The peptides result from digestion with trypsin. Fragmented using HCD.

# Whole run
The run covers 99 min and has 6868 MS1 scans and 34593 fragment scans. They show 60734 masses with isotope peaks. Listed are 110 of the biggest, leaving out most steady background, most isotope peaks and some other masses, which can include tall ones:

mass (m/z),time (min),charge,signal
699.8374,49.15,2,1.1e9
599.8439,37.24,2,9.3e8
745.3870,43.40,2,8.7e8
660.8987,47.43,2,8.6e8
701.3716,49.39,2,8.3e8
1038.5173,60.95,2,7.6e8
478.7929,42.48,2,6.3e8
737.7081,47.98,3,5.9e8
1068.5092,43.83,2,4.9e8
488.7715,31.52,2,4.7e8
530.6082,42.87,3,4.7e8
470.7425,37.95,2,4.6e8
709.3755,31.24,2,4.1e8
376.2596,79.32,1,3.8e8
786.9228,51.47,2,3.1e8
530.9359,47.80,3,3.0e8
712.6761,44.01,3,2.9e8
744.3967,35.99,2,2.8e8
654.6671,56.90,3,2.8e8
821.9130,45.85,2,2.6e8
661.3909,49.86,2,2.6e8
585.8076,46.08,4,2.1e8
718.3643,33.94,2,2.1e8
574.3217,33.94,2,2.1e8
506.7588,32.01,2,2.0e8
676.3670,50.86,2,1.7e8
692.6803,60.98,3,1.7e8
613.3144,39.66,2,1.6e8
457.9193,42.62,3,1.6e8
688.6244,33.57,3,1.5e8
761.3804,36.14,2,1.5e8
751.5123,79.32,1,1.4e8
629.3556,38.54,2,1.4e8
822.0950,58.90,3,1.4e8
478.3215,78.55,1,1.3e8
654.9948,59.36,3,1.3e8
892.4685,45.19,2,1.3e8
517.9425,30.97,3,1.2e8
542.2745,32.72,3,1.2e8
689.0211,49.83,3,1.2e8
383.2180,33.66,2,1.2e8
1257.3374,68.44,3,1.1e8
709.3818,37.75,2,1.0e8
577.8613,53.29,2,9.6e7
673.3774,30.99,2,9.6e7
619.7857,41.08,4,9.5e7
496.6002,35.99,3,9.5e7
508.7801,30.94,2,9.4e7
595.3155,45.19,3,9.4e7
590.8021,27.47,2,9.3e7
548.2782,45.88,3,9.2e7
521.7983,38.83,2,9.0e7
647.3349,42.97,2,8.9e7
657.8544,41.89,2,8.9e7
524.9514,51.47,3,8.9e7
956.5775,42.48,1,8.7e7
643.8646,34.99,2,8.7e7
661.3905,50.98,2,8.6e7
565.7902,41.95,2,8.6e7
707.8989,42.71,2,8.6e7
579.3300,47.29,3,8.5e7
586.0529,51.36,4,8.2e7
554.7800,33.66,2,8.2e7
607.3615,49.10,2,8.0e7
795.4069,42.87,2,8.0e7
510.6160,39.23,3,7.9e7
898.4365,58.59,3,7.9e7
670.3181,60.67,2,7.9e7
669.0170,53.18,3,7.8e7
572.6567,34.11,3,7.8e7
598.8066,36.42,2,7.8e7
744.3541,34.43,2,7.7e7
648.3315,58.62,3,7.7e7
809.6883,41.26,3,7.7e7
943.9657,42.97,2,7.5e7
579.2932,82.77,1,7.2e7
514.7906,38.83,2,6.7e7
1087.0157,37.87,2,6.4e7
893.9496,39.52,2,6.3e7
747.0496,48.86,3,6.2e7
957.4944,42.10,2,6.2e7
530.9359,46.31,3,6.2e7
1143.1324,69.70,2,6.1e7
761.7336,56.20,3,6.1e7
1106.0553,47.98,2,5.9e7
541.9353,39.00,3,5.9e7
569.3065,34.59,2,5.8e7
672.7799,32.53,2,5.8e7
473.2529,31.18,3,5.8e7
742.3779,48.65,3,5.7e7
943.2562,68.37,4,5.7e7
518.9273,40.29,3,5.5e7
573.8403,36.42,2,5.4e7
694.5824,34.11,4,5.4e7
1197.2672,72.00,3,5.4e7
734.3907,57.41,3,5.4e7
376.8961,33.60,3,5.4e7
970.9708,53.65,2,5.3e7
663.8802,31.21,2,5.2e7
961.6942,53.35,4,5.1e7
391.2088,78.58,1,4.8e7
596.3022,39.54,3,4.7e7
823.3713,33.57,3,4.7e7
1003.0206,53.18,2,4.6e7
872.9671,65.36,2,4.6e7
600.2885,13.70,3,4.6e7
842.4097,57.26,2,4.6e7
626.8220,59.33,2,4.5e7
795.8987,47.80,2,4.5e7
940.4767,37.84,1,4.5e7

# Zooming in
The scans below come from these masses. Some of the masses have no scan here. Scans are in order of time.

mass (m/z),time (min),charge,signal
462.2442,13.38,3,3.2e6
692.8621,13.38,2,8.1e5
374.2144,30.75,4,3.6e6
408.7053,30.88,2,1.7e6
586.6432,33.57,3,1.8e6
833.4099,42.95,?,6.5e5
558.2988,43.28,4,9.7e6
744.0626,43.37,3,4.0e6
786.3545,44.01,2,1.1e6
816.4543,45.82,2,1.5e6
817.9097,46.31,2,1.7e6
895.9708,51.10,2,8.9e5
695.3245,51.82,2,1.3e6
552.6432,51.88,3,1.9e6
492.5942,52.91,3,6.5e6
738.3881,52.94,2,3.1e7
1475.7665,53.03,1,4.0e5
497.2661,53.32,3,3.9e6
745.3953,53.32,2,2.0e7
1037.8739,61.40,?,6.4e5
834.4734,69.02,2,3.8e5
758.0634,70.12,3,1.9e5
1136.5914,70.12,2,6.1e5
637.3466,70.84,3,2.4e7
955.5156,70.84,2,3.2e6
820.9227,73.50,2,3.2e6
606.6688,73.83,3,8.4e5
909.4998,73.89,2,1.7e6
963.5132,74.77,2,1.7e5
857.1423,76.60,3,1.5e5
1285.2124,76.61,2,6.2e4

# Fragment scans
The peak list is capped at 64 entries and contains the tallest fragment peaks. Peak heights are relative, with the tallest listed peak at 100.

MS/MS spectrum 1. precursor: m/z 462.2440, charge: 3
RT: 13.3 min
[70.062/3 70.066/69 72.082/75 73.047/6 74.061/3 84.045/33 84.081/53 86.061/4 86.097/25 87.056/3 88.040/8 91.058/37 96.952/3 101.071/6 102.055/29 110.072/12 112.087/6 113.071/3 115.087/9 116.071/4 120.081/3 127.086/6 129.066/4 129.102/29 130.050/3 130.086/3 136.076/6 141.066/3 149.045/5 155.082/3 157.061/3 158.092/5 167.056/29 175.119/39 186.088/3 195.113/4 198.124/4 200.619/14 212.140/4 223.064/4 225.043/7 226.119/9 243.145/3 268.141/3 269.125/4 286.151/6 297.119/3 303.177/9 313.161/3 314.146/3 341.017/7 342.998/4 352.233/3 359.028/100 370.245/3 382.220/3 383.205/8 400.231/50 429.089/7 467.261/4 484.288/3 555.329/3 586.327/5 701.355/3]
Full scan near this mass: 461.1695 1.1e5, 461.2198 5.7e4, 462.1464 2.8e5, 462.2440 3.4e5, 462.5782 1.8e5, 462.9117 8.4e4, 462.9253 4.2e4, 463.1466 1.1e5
Match: KIQNAEDSVPQR (prob. 99%)
What each peak is: 70.066 is immonium P, 72.082 is immonium V, 84.045 is immonium E-18, 84.081 is immonium K-17, 86.097 is immonium L/I, 87.056 is immonium N, 88.040 is immonium D, 101.071 is immonium Q, 102.055 is immonium E, 112.087 is immonium R-17, 158.092 is y1-17, 175.119 is y1, 200.619 is y3(2+), 286.151 is y2-17, 303.177 is y2, 314.146 is int(QNA), 352.233 is b3-18, 370.245 is b3, 382.220 is y3-18, 383.205 is y3-17, 400.231 is y3, 467.261 is b4-17, 484.288 is b4, 555.329 is b5, 586.327 is y5, 701.355 is y6

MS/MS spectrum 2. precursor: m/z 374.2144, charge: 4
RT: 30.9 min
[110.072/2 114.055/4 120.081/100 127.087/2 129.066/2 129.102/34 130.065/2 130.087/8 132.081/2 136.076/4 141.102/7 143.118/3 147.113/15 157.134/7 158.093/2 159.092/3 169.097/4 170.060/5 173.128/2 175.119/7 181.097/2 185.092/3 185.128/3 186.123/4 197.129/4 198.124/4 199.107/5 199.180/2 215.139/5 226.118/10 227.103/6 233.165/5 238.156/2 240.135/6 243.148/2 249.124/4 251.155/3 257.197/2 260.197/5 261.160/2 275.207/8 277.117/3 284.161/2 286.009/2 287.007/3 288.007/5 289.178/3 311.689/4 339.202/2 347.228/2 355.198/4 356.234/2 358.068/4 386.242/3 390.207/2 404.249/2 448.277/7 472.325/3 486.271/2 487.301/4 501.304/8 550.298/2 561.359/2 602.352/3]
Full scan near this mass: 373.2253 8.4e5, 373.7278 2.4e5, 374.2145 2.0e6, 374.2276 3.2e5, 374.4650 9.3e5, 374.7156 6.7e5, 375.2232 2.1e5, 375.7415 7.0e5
Match: (cam)-FGKLFEITPEKK (prob. 35%); alternatively FGK(cam)LFEITPEKK (prob. 30%); alternatively FGKLFE(cam)ITPEKK (prob. 5%)
Localization is not certain.
What each peak is (best match): 120.081 is immonium F, 129.102 is y1-18, 130.087 is y1-17, 147.113 is y1, 181.097 is int(TP-18), 186.123 is int(GK), 197.129 is int(IT-18), 199.107 is int(TP), 215.139 is int(IT), 227.103 is int(PE), 233.165 is int(LF-28), 243.148 is b4-18(2+), 249.124 is int(FE-28), 251.155 is y4(2+), 257.197 is y2-18, 261.160 is int(LF), 275.207 is y2, 277.117 is int(FE), 355.198 is int(PEK), 386.242 is y3-18, 390.207 is b3, 404.249 is y3, 486.271 is b4-17, 501.304 is y4, 602.352 is y5

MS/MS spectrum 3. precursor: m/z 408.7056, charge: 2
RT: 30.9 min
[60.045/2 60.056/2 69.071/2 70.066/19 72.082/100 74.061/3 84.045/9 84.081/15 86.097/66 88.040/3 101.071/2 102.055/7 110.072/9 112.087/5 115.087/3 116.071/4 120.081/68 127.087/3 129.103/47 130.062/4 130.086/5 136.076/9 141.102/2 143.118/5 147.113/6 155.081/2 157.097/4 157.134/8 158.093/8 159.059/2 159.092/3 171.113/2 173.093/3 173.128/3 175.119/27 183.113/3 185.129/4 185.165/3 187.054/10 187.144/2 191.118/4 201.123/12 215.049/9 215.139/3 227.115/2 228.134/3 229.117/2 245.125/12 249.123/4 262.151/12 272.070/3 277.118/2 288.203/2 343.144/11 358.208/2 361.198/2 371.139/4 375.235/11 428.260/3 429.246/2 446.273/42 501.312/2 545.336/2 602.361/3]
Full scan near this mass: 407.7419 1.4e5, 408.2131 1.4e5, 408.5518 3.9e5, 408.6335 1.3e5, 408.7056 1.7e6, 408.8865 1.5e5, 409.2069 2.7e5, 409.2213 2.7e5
Match: (pyro)-QC(cam)VLASR (prob. 45%); alternatively (pyro)-QC(cam)VIASR (prob. 45%); alternatively (pyro)-QC(cam)VALSR (prob. 5%)
What each peak is (best match): 60.045 is immonium S, 72.082 is immonium V, 84.045 is a1, 86.097 is immonium L/I, 101.071 is immonium Q, 112.087 is immonium R-17, 157.134 is int(LA-28), 158.093 is y1-17, 175.119 is y1, 185.129 is int(LA), 245.125 is y2-17, 262.151 is y2, 272.070 is b2, 343.144 is a3, 371.139 is b3, 428.260 is y4-18, 429.246 is y4-17, 446.273 is y4, 545.336 is y5

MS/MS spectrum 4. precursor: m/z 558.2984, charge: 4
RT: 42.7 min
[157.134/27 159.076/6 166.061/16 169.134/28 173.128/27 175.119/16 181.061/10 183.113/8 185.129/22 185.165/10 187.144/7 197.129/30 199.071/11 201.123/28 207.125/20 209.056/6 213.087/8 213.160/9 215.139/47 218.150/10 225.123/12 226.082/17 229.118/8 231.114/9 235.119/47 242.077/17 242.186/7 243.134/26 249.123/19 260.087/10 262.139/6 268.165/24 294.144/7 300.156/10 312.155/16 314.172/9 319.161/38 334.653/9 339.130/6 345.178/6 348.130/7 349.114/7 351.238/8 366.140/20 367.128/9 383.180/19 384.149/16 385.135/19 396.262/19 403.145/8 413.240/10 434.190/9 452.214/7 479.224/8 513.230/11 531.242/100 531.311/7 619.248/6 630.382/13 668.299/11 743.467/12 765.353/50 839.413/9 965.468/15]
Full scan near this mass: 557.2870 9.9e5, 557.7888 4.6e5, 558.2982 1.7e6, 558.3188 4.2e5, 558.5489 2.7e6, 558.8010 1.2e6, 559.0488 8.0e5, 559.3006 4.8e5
Match: ENGTLKPVAIELSLPHPDGDK (prob. 90%)
What each peak is: 226.082 is b2-18, 262.139 is y2, 268.165 is int(PVA), 314.172 is int(AIE), 319.161 is y3, 334.653 is y6(2+), 383.180 is y7(2+), 384.149 is b4-18, 385.135 is b4-17, 396.262 is int(KPVA), 413.240 is int(VAIE), 434.190 is y4, 513.230 is y5-18, 531.242 is y5, 619.248 is int(PHPDGD), 668.299 is y6, 765.353 is y7, 965.468 is y9

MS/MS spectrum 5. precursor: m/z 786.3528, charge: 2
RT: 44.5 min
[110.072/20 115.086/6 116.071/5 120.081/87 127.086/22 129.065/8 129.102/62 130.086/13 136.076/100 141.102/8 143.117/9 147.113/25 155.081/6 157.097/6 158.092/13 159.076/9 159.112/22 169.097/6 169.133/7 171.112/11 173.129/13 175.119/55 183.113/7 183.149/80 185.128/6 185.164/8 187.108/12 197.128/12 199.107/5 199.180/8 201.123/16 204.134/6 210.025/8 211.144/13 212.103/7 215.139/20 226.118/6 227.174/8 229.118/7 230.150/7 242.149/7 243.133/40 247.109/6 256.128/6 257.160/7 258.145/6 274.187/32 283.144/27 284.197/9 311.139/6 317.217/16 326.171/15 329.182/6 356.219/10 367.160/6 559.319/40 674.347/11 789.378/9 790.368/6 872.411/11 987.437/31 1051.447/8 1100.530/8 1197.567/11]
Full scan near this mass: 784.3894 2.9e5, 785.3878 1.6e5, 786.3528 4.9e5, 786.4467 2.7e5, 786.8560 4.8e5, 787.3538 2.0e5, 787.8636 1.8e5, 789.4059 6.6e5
Match: FYPIDM(ox)DDGVEVR (prob. 99%)
What each peak is: 120.081 is immonium F, 136.076 is immonium Y, 158.092 is y1-17, 175.119 is y1, 257.160 is y2-17, 274.187 is y2, 283.144 is a2, 311.139 is b2, 326.171 is int(PID), 559.319 is y5, 674.347 is y6, 789.378 is y7, 872.411 is y8-64, 987.437 is y9-64, 1197.567 is y11-64

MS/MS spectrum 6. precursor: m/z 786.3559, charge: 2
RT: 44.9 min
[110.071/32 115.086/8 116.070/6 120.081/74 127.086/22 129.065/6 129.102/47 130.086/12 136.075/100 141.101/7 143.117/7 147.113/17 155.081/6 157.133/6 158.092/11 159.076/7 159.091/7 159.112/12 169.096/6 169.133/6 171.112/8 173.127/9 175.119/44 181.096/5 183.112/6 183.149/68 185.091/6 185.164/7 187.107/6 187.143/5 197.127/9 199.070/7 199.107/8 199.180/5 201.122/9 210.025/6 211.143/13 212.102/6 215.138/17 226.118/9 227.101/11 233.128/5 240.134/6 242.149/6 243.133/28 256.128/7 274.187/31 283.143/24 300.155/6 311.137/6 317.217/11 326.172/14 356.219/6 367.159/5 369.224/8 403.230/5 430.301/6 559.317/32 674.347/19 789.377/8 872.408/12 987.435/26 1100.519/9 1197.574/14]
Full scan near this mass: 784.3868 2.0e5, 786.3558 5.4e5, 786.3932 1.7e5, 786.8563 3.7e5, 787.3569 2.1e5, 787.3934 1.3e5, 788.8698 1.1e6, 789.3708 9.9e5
Same precursor as scan 5 and at about the same time. Recurring here: scan 5's b2, y1, y2, y5, y6 and y7.
Match: FYPIDM(ox)DDGVEVR (prob. 99%)
What each peak is: 120.081 is immonium F, 136.075 is immonium Y, 158.092 is y1-17, 175.119 is y1, 274.187 is y2, 283.143 is a2, 311.137 is b2, 326.172 is int(PID), 403.230 is y3, 559.317 is y5, 674.347 is y6, 789.377 is y7, 872.408 is y8-64, 987.435 is y9-64, 1100.519 is y10-64, 1197.574 is y11-64

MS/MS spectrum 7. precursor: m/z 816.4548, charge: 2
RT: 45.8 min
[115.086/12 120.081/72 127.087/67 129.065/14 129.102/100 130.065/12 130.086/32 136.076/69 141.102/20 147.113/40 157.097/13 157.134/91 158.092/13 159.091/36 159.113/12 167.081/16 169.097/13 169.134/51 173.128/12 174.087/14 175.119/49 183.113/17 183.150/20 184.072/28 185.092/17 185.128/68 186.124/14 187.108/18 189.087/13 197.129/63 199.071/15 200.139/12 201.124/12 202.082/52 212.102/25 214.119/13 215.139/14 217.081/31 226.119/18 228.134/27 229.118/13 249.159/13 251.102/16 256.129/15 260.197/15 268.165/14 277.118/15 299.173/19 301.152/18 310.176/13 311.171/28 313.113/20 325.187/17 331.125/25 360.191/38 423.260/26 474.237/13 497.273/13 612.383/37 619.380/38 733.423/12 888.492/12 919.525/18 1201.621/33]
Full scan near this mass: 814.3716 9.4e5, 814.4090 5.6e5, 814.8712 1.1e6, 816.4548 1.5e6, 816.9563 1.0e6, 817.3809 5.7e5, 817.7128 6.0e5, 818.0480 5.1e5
Match: ALNSEVVSVNPVYLK (prob. 99%)
What each peak is: 129.102 is y1-18, 130.086 is y1-17, 136.076 is immonium Y, 147.113 is y1, 157.134 is a2, 185.128 is b2, 260.197 is y2, 299.173 is b3, 301.152 is int(SVN), 311.171 is int(VNP), 313.113 is int(NSE-18), 331.125 is int(NSE), 360.191 is int(PVY), 423.260 is y3, 474.237 is int(NPVY), 619.380 is y5, 733.423 is y6, 919.525 is y8

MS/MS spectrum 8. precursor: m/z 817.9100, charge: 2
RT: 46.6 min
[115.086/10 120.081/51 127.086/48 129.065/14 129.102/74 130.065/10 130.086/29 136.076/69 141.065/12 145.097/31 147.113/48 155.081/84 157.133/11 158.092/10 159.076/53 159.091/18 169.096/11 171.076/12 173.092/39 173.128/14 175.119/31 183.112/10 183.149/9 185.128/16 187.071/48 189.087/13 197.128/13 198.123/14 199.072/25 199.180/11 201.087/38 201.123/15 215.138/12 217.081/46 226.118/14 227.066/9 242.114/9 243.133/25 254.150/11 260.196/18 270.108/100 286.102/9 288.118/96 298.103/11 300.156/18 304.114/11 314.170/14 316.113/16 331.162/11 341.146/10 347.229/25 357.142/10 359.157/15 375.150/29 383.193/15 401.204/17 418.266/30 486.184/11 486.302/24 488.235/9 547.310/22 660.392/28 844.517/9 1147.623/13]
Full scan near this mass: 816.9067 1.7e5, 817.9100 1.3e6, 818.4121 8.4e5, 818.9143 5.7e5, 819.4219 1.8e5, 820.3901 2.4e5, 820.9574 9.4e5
Match: ATDAESTDAILEASLK (prob. 99%)
What each peak is: 129.102 is y1-18, 130.086 is y1-17, 145.097 is a2, 147.113 is y1, 155.081 is b2-18, 173.092 is b2, 260.196 is y2, 270.108 is b3-18, 286.102 is int(STD-18), 288.118 is b3, 298.103 is int(DAE-18), 300.156 is int(DAI), 304.114 is int(STD), 314.170 is int(LEA), 316.113 is int(DAE), 331.162 is a4, 341.146 is b4-18, 347.229 is y3, 359.157 is b4, 375.150 is int(STDA), 401.204 is int(TDAI), 418.266 is y4, 547.310 is y5, 660.392 is y6, 844.517 is y8, 1147.623 is y11

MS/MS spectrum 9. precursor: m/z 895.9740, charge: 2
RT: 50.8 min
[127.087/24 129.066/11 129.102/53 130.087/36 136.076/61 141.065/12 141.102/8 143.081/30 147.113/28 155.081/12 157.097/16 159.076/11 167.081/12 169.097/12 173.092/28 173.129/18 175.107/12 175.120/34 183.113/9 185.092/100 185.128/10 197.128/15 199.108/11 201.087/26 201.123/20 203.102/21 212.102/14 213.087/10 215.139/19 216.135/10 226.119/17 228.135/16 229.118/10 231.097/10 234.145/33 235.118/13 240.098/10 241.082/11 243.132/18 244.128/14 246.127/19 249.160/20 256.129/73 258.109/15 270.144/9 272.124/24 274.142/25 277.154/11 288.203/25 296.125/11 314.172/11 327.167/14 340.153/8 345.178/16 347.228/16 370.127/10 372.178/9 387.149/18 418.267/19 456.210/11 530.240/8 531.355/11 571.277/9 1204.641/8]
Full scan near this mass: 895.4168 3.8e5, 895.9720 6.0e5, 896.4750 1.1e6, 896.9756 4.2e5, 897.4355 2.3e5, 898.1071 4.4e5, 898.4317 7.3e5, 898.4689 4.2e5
Match: TTAAELSTIQDELALSK (prob. 85%)
What each peak is: 129.102 is y1-18, 130.087 is y1-17, 147.113 is y1, 175.107 is a2, 185.092 is b2-18, 203.102 is b2, 216.135 is y2-18, 226.119 is int(TAA-18), 234.145 is y2, 244.128 is int(TAA), 256.129 is b3-18, 272.124 is int(AAE), 274.142 is b3, 314.172 is int(AEL), 327.167 is b4-18, 345.178 is b4, 347.228 is y3, 418.267 is y4, 456.210 is b5-18, 531.355 is y5, 1204.641 is y11

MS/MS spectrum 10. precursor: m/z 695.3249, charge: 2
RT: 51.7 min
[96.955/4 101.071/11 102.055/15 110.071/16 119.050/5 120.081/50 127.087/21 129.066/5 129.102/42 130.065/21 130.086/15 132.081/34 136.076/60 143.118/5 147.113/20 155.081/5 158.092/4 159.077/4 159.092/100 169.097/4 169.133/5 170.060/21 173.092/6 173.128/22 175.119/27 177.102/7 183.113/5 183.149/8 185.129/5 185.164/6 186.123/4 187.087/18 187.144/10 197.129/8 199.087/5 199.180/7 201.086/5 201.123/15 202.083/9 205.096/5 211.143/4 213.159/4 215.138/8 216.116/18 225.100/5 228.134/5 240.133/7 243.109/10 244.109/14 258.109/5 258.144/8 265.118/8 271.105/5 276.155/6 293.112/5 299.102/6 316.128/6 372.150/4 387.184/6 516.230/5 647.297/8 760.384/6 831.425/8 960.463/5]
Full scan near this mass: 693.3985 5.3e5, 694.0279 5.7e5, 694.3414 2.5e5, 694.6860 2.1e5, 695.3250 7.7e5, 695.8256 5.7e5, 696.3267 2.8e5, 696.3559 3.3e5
Match: GWWEALNQEEK (prob. 95%)
What each peak is: 101.071 is immonium Q, 102.055 is immonium E, 129.102 is y1-18, 130.086 is y1-17, 147.113 is y1, 159.092 is immonium W, 216.116 is a2, 244.109 is b2, 258.144 is y2-18, 276.155 is y2, 372.150 is int(NQE), 387.184 is y3-18, 516.230 is y4-17, 647.297 is y5, 760.384 is y6, 831.425 is y7, 960.463 is y8

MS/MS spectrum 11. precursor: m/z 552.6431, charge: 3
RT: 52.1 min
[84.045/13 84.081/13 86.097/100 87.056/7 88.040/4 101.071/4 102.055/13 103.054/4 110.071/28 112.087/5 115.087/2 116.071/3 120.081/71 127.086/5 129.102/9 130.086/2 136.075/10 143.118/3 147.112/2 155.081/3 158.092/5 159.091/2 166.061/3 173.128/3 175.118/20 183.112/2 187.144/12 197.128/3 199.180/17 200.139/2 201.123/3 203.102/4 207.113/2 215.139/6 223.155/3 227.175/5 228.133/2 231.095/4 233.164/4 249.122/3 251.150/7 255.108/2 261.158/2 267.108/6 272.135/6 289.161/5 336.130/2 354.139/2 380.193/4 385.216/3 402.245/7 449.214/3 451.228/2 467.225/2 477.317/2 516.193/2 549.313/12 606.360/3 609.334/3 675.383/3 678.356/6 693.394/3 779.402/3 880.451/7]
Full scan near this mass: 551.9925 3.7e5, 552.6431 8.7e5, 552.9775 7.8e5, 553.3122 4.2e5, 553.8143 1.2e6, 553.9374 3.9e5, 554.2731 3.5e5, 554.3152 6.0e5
Match: LILHESIATEFLNR (prob. 99%)
What each peak is: 84.045 is immonium E-18, 86.097 is immonium L/I, 87.056 is immonium N, 102.055 is immonium E, 110.071 is immonium H, 112.087 is immonium R-17, 120.081 is immonium F, 158.092 is y1-17, 173.128 is int(SI-28), 175.118 is y1, 183.112 is int(SI-18), 199.180 is a2, 200.139 is int(LN-28), 201.123 is int(SI), 203.102 is int(TE-28), 223.155 is int(LH-28), 227.175 is b2, 228.133 is int(LN), 231.095 is int(TE), 233.164 is int(FL-28), 251.150 is int(LH), 261.158 is int(FL), 267.108 is int(HE), 272.135 is y2-17, 289.161 is y2, 336.130 is int(HES-18), 354.139 is int(HES), 380.193 is int(LHE), 385.216 is y3-17, 402.245 is y3, 467.225 is int(LHES), 477.317 is b4, 549.313 is y4, 606.360 is b5, 675.383 is b6-18, 678.356 is y5, 693.394 is b6, 779.402 is y6

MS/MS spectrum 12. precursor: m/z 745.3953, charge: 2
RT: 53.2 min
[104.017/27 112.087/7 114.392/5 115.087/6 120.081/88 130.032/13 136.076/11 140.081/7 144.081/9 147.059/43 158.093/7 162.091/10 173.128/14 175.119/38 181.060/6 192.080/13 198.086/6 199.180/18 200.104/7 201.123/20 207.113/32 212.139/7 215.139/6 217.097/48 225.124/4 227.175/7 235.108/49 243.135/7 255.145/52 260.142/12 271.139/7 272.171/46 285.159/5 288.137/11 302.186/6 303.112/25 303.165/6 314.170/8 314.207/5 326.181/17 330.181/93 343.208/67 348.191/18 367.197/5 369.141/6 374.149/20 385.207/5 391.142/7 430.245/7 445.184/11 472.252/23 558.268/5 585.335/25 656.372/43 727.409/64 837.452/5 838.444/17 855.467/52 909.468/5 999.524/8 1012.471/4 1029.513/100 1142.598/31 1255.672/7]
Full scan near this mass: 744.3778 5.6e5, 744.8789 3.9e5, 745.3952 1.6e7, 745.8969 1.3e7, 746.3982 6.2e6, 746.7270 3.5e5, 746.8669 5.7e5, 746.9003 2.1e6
Match: FSLLC(pam)QAALEAPR (prob. 90%)
What each peak is: 112.087 is immonium R-17, 120.081 is immonium F, 158.093 is y1-17, 173.128 is int(SL-28), 175.119 is y1, 199.180 is int(LL-28), 200.104 is int(QA), 201.123 is int(SL), 207.113 is a2, 215.139 is int(LE-28), 217.097 is b2-18, 225.124 is int(LE-18), 227.175 is int(LL), 235.108 is b2, 243.135 is int(LE), 255.145 is y2-17, 260.142 is int(LC(pam)-28), 271.139 is int(QAA), 272.171 is y2, 288.137 is int(LC(pam)), 303.112 is int(C(pam)Q), 314.170 is int(ALE), 314.207 is int(SLL), 326.181 is y3-17, 330.181 is b3-18, 343.208 is y3, 348.191 is b3, 374.149 is int(C(pam)QA), 385.207 is int(AALE), 445.184 is int(C(pam)QAA), 472.252 is y4, 585.335 is y5, 656.372 is y6, 727.409 is y7, 837.452 is y8-18, 838.444 is y8-17, 855.467 is y8, 1029.513 is y9, 1142.598 is y10, 1255.672 is y11

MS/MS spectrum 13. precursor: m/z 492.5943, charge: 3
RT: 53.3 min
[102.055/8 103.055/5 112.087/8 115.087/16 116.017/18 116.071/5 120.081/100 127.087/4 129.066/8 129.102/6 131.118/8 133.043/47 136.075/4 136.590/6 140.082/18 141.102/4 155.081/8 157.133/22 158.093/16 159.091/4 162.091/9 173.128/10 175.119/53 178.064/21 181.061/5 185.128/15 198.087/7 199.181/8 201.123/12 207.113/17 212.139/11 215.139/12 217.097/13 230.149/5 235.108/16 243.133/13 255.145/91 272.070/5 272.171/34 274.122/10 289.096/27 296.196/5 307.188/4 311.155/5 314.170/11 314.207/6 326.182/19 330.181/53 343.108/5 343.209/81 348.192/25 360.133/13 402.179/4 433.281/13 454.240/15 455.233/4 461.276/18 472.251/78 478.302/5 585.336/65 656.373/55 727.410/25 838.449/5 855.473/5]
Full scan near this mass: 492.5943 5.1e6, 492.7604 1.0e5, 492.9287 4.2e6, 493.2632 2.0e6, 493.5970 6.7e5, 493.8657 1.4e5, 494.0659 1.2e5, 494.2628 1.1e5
Relative to scan 12, the neutral mass is about 14.01 Da lighter. Recurring here: scan 12's y1, y2, y3, y4, y5, y6, y7 and y8.
Match: FSLLC(cam)QAALEAPR (prob. 99%)
What each peak is: 102.055 is immonium E, 112.087 is immonium R-17, 120.081 is immonium F, 133.043 is immonium C(cam), 136.590 is y2(2+), 157.133 is int(AL-28), 158.093 is y1-17, 173.128 is int(SL-28), 175.119 is y1, 185.128 is int(AL), 201.123 is int(SL), 207.113 is a2, 215.139 is int(LE-28), 217.097 is b2-18, 235.108 is b2, 243.133 is int(LE), 255.145 is y2-17, 272.171 is y2, 274.122 is int(LC(cam)), 289.096 is int(C(cam)Q), 296.196 is int(SLL-18), 314.170 is int(ALE), 314.207 is int(SLL), 326.182 is y3-17, 330.181 is b3-18, 343.209 is y3, 348.192 is b3, 360.133 is int(C(cam)QA), 402.179 is int(LC(cam)Q), 433.281 is a4, 454.240 is y4-18, 461.276 is b4, 472.251 is y4, 585.336 is y5, 656.373 is y6, 727.410 is y7, 838.449 is y8-17, 855.473 is y8

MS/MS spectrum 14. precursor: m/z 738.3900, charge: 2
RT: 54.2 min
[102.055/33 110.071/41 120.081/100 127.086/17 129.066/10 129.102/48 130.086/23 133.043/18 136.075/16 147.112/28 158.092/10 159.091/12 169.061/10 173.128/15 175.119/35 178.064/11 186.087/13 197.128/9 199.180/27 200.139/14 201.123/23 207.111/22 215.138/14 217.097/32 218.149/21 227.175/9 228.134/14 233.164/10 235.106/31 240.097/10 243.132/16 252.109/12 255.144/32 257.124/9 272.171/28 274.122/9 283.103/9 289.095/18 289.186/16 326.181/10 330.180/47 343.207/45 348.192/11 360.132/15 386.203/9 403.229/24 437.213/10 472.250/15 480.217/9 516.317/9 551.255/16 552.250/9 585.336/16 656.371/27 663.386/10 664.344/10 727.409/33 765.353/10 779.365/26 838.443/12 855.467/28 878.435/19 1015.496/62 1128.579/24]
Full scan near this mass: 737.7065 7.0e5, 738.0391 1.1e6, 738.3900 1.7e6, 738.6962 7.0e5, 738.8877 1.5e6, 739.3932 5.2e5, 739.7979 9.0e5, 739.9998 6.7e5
The same neutral mass as scan 13, in a different charge state. Recurring here: scan 13's y1, y2, y3, y4, y5, y6, y7 and y8.
Match: FSLLC(cam)QAALEAPR (prob. 99%)
What each peak is: 102.055 is immonium E, 120.081 is immonium F, 133.043 is immonium C(cam), 158.092 is y1-17, 173.128 is int(SL-28), 175.119 is y1, 199.180 is int(LL-28), 201.123 is int(SL), 207.111 is a2, 215.138 is int(LE-28), 217.097 is b2-18, 227.175 is int(LL), 235.106 is b2, 243.132 is int(LE), 255.144 is y2-17, 272.171 is y2, 274.122 is int(LC(cam)), 289.095 is int(C(cam)Q), 326.181 is y3-17, 330.180 is b3-18, 343.207 is y3, 348.192 is b3, 360.132 is int(C(cam)QA), 472.250 is y4, 585.336 is y5, 656.371 is y6, 727.409 is y7, 838.443 is y8-17, 855.467 is y8, 1015.496 is y9, 1128.579 is y10

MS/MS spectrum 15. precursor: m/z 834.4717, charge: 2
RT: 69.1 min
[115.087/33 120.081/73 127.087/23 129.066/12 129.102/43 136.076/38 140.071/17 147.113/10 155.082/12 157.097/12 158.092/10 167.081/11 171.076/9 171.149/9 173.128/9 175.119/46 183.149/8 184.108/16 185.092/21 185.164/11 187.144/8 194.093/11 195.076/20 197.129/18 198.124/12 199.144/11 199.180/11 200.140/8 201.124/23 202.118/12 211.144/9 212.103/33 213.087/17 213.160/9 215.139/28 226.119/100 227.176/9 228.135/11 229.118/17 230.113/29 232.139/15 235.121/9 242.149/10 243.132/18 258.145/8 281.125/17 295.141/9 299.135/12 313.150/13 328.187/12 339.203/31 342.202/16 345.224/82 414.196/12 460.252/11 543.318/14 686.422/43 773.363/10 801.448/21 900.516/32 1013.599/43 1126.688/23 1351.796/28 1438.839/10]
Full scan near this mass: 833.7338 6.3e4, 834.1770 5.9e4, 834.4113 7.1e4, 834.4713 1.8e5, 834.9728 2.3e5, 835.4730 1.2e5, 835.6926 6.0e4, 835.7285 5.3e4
Match: QTSPQIIVDLLDIGR (prob. 99%)
What each peak is: 158.092 is y1-17, 175.119 is y1, 202.118 is a2, 212.103 is b2-18, 213.087 is b2-17, 230.113 is b2, 232.139 is y2, 295.141 is int(SPQ-18), 299.135 is b3-18, 313.150 is int(SPQ), 328.187 is int(IVD), 339.203 is int(PQI), 342.202 is int(DLL), 345.224 is y3, 414.196 is b4, 460.252 is y4, 686.422 is y6, 801.448 is y7, 900.516 is y8, 1013.599 is y9, 1126.688 is y10, 1351.796 is y12, 1438.839 is y13

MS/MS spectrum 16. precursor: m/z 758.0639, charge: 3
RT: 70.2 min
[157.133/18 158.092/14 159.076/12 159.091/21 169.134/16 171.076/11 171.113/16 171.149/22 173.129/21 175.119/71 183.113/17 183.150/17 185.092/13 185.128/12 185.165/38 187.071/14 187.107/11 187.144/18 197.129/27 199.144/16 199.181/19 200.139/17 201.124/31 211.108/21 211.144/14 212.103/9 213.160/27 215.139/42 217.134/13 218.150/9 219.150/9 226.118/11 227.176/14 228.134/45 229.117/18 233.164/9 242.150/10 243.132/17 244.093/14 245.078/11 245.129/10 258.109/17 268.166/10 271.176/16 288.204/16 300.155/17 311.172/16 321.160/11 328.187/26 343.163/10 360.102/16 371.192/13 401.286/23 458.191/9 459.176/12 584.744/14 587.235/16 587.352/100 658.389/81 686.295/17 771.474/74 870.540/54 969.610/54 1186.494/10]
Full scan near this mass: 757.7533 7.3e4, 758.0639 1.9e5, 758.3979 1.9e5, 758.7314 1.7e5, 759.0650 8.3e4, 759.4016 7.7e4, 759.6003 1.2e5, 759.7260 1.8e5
Match: VQDDEVGDGTTSVVVLAGELLR (prob. 99%)
What each peak is: 157.133 is int(LA-28), 158.092 is y1-17, 159.076 is int(GT), 171.149 is int(VV-28), 175.119 is y1, 185.128 is int(LA), 185.165 is int(VL-28), 187.071 is int(GE), 187.107 is int(SV), 199.144 is int(VV), 199.181 is int(LL-28), 200.139 is a2, 201.124 is int(EV-28), 211.108 is b2-17, 213.160 is int(VL), 215.139 is int(EL-28), 227.176 is int(LL), 228.134 is b2, 229.117 is int(EV), 242.150 is int(LAG), 243.132 is int(EL), 244.093 is int(QD), 245.078 is int(DE), 258.109 is int(AGE), 271.176 is y2-17, 288.204 is y2, 300.155 is int(GEL), 343.163 is b3, 360.102 is int(DDE), 371.192 is int(LAGE), 401.286 is y3, 458.191 is b4, 459.176 is int(DDEV), 587.235 is b5, 587.352 is y5, 658.389 is y6, 686.295 is b6, 771.474 is y7, 870.540 is y8, 969.610 is y9, 1186.494 is b12-18

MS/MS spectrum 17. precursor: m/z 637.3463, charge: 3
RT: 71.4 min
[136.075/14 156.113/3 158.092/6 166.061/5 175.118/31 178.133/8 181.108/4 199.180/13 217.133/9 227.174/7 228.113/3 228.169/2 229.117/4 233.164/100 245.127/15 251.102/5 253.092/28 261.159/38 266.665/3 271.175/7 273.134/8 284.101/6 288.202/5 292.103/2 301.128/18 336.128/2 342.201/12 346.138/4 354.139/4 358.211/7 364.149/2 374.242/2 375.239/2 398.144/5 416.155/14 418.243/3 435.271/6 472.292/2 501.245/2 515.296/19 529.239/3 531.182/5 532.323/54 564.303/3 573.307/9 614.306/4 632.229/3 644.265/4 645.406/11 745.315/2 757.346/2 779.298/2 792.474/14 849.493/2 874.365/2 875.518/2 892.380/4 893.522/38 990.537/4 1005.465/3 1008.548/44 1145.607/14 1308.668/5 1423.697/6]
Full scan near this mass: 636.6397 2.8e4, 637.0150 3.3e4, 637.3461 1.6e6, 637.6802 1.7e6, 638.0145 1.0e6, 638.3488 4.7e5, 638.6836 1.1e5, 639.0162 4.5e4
Match: LFILDYHDTFIPFLR (prob. 99%)
What each peak is: 136.075 is immonium Y, 158.092 is y1-17, 175.118 is y1, 199.180 is int(IL-28), 217.133 is int(PF-28), 227.174 is int(IL), 229.117 is int(LD), 233.164 is a2, 245.127 is int(PF), 253.092 is int(HD), 261.159 is b2, 266.665 is y4(2+), 271.175 is y2-17, 273.134 is int(YH-28), 288.202 is y2, 301.128 is int(YH), 336.128 is int(HDT-18), 342.201 is int(ILD), 346.138 is int(DTF-18), 354.139 is int(HDT), 358.211 is int(FIP), 364.149 is int(DTF), 374.242 is b3, 416.155 is int(DYH), 418.243 is y3-17, 435.271 is y3, 515.296 is y4-17, 529.239 is int(LDYH), 531.182 is int(DYHD), 532.323 is y4, 564.303 is y9-18(2+), 573.307 is y9(2+), 645.406 is y5, 792.474 is y6, 875.518 is y7-18, 893.522 is y7, 990.537 is y8-18, 1008.548 is y8, 1145.607 is y9, 1308.668 is y10, 1423.697 is y11

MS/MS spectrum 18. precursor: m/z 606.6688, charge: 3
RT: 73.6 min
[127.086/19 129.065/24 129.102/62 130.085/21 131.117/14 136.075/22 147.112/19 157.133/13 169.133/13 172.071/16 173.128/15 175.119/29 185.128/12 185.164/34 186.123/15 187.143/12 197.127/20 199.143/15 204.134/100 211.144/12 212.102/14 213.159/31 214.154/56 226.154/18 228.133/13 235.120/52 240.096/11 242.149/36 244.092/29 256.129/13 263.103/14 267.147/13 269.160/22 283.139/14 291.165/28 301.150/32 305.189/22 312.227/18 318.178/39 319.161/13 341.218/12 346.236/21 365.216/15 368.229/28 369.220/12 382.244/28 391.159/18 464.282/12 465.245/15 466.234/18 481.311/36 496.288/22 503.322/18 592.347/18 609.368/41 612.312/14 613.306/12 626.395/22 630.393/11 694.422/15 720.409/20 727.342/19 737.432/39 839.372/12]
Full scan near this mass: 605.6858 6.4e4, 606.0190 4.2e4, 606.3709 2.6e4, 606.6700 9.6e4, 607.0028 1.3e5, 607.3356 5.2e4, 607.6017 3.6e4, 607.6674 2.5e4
Match: (carb)-IPKVQQLLQDFFNGK (prob. 85%)
What each peak is: 129.102 is a1, 130.085 is y1-17, 147.112 is y1, 172.071 is int(NG), 186.123 is y2-18, 204.134 is y2, 214.154 is int(QL-28), 226.154 is a2, 228.133 is int(VQ), 242.149 is int(QL), 244.092 is int(QD), 263.103 is int(DF), 301.150 is y3-17, 305.189 is b5(2+), 318.178 is y3, 365.216 is b3-17, 369.220 is b6(2+), 382.244 is b3, 391.159 is int(QDF), 464.282 is b4-17, 465.245 is y4, 481.311 is b4, 592.347 is b5-17, 609.368 is b5, 612.312 is y5, 694.422 is int(PKVQQL), 720.409 is b6-17, 727.342 is y6, 737.432 is b6

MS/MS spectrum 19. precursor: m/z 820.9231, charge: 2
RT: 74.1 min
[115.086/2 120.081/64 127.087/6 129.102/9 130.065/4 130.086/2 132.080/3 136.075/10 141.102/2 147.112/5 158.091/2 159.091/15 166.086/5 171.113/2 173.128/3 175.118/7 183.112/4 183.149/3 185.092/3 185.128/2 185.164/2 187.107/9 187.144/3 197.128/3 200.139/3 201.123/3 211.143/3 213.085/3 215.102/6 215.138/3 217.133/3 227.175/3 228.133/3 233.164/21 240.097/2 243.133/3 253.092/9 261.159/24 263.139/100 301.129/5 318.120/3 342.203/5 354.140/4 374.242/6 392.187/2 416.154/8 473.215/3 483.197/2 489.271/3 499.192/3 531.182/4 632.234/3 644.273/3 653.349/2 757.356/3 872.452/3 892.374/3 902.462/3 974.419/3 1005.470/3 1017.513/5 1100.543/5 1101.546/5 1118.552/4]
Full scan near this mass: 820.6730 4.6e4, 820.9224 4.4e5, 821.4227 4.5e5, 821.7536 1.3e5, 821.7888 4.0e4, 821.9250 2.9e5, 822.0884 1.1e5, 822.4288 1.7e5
Compared with scan 17, the neutral mass is about 269.19 Da lighter. The peaks in common include that scan's b2 and b3. Moved by the same mass: scan 17's y3 to 166.086 (y1 here), y4 to 263.139 (y2 here).
Match: LFILDYHDTFIPF (prob. 99%)
What each peak is: 120.081 is immonium F, 136.075 is immonium Y, 166.086 is y1, 183.149 is int(IP-28), 211.143 is int(IP), 227.175 is int(IL), 233.164 is a2, 253.092 is int(HD), 261.159 is b2, 263.139 is y2, 301.129 is int(YH), 342.203 is int(ILD), 354.140 is int(HDT), 374.242 is b3, 416.154 is int(DYH), 489.271 is int(FILD), 531.182 is int(DYHD), 1017.513 is b8, 1100.543 is b9-18, 1101.546 is b9-18+i, 1118.552 is b9

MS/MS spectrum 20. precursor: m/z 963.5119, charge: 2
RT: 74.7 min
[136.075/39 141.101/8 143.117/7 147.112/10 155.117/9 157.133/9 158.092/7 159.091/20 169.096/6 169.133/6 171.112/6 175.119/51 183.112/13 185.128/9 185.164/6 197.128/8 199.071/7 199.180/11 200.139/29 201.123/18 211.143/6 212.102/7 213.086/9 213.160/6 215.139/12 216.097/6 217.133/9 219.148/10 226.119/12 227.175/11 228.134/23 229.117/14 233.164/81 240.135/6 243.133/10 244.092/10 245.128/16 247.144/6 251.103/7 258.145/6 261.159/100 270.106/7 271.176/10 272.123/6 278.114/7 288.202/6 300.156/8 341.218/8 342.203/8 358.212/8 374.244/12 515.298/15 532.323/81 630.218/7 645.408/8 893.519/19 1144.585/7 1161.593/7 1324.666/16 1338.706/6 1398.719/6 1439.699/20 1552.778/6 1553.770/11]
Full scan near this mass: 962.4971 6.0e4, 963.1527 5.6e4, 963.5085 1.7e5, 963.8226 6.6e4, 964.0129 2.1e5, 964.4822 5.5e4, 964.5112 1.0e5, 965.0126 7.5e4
Against scan 17, this peptide measures about 15.99 Da heavier. Recurring here: scan 17's b2, b3, y1, y2, y4, y5 and y7. Shifted by that mass: scan 17's y9 to 1161.593, y10 to 1324.666, y11 to 1439.699.
Match: LFILDYH(ox)DTFIPFLR (prob. 75%)
What each peak is: 136.075 is immonium Y, 158.092 is y1-17, 175.119 is y1, 199.180 is int(IL-28), 201.123 is int(LD-28), 211.143 is int(IP), 217.133 is int(PF-28), 227.175 is int(IL), 229.117 is int(LD), 233.164 is a2, 245.128 is int(PF), 261.159 is b2, 271.176 is y2-17, 288.202 is y2, 342.203 is int(ILD), 358.212 is int(FIP), 374.244 is b3, 515.298 is y4-17, 532.323 is y4, 645.408 is y5, 893.519 is y7, 1144.585 is y9-17, 1161.593 is y9, 1324.666 is y10, 1439.699 is y11, 1552.778 is y12

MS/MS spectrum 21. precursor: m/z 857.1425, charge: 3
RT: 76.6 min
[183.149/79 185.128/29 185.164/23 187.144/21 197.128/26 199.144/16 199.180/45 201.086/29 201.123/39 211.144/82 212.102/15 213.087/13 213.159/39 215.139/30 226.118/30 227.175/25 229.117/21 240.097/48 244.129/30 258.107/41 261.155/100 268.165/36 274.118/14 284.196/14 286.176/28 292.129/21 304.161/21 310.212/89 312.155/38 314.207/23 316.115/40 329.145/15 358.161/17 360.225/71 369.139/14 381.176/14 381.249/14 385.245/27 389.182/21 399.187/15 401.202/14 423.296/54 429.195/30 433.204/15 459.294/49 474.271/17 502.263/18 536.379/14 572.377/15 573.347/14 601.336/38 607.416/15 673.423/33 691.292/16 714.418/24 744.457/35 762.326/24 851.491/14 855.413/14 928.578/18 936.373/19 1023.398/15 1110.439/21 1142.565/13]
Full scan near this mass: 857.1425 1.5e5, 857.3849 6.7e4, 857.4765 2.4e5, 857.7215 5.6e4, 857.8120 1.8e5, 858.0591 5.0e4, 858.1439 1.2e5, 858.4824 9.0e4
Match: SGFPIVIIAEDIEQEALATLVVNK (prob. 99%)
What each peak is: 244.129 is y2-17, 261.155 is y2, 268.165 is int(LAT-18), 274.118 is b3-18, 286.176 is int(LAT), 292.129 is b3, 310.212 is int(PIV), 314.207 is int(TLV), 316.115 is int(AED), 329.145 is int(QEA), 358.161 is int(EDI), 360.225 is y3, 385.245 is int(ATLV), 389.182 is b4, 423.296 is int(PIVI), 429.195 is int(IAED), 459.294 is y4, 474.271 is a5, 502.263 is b5, 536.379 is int(PIVII), 572.377 is y5, 601.336 is b6, 607.416 is int(PIVIIA), 673.423 is y6, 714.418 is b7, 744.457 is y7, 928.578 is y9

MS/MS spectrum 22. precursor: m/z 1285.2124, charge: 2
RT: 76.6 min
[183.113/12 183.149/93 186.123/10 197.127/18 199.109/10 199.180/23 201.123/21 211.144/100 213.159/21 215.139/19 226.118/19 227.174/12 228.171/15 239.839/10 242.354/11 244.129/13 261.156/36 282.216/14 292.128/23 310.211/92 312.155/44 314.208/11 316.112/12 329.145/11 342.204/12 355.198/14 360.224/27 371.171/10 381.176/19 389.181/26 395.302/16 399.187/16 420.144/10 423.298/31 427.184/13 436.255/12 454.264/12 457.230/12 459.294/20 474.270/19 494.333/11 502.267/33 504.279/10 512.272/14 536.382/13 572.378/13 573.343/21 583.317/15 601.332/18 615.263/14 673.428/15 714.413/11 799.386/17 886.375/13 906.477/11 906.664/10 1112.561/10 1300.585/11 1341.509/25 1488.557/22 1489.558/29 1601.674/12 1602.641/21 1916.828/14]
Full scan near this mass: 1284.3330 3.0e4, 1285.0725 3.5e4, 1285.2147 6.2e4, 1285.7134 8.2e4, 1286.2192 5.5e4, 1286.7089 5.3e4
The same neutral mass as scan 21, in a different charge state and at about the same time. The peaks in common include scan 21's b5, b6, b7, y2, y3, y4, y5 and y6.
Match: SGFPIVIIAEDIEQEALATLVVNK (prob. 90%)
What each peak is: 244.129 is y2-17, 261.156 is y2, 292.128 is b3, 360.224 is y3, 371.171 is b4-18, 389.181 is b4, 459.294 is y4, 474.270 is a5, 502.267 is b5, 572.378 is y5, 573.343 is a6, 583.317 is b6-18, 601.332 is b6, 673.428 is y6, 714.413 is b7

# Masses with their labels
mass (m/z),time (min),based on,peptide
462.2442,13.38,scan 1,KIQNAEDSVPQR
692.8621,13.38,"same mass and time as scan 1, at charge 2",KIQNAEDSVPQR
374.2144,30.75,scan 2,(cam)-FGKLFEITPEKK (only a guess)
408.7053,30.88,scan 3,(pyro)-QC(cam)VLASR (I or L uncertain)
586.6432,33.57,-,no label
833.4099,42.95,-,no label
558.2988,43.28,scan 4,ENGTLKPVAIELSLPHPDGDK
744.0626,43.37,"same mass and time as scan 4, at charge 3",ENGTLKPVAIELSLPHPDGDK
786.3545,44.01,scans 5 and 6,FYPIDM(ox)DDGVEVR
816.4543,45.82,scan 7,ALNSEVVSVNPVYLK
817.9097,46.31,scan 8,ATDAESTDAILEASLK
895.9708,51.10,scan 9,TTAAELSTIQDELALSK
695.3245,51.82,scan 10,GWWEALNQEEK
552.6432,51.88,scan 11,LILHESIATEFLNR
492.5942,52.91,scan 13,FSLLC(cam)QAALEAPR
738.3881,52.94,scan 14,FSLLC(cam)QAALEAPR
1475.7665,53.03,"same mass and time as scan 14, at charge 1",FSLLC(cam)QAALEAPR
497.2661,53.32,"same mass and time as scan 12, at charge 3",FSLLC(pam)QAALEAPR
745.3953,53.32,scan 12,FSLLC(pam)QAALEAPR
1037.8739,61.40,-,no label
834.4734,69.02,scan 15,QTSPQIIVDLLDIGR
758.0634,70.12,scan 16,VQDDEVGDGTTSVVVLAGELLR
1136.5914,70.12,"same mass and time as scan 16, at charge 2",VQDDEVGDGTTSVVVLAGELLR
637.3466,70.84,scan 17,LFILDYHDTFIPFLR
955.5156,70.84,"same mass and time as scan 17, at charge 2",LFILDYHDTFIPFLR
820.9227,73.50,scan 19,LFILDYHDTFIPF
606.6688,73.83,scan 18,(carb)-IPKVQQLLQDFFNGK
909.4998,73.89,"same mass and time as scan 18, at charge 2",(carb)-IPKVQQLLQDFFNGK
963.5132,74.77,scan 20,LFILDYH(ox)DTFIPFLR (uncertain)
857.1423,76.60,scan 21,SGFPIVIIAEDIEQEALATLVVNK
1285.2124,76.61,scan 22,SGFPIVIIAEDIEQEALATLVVNK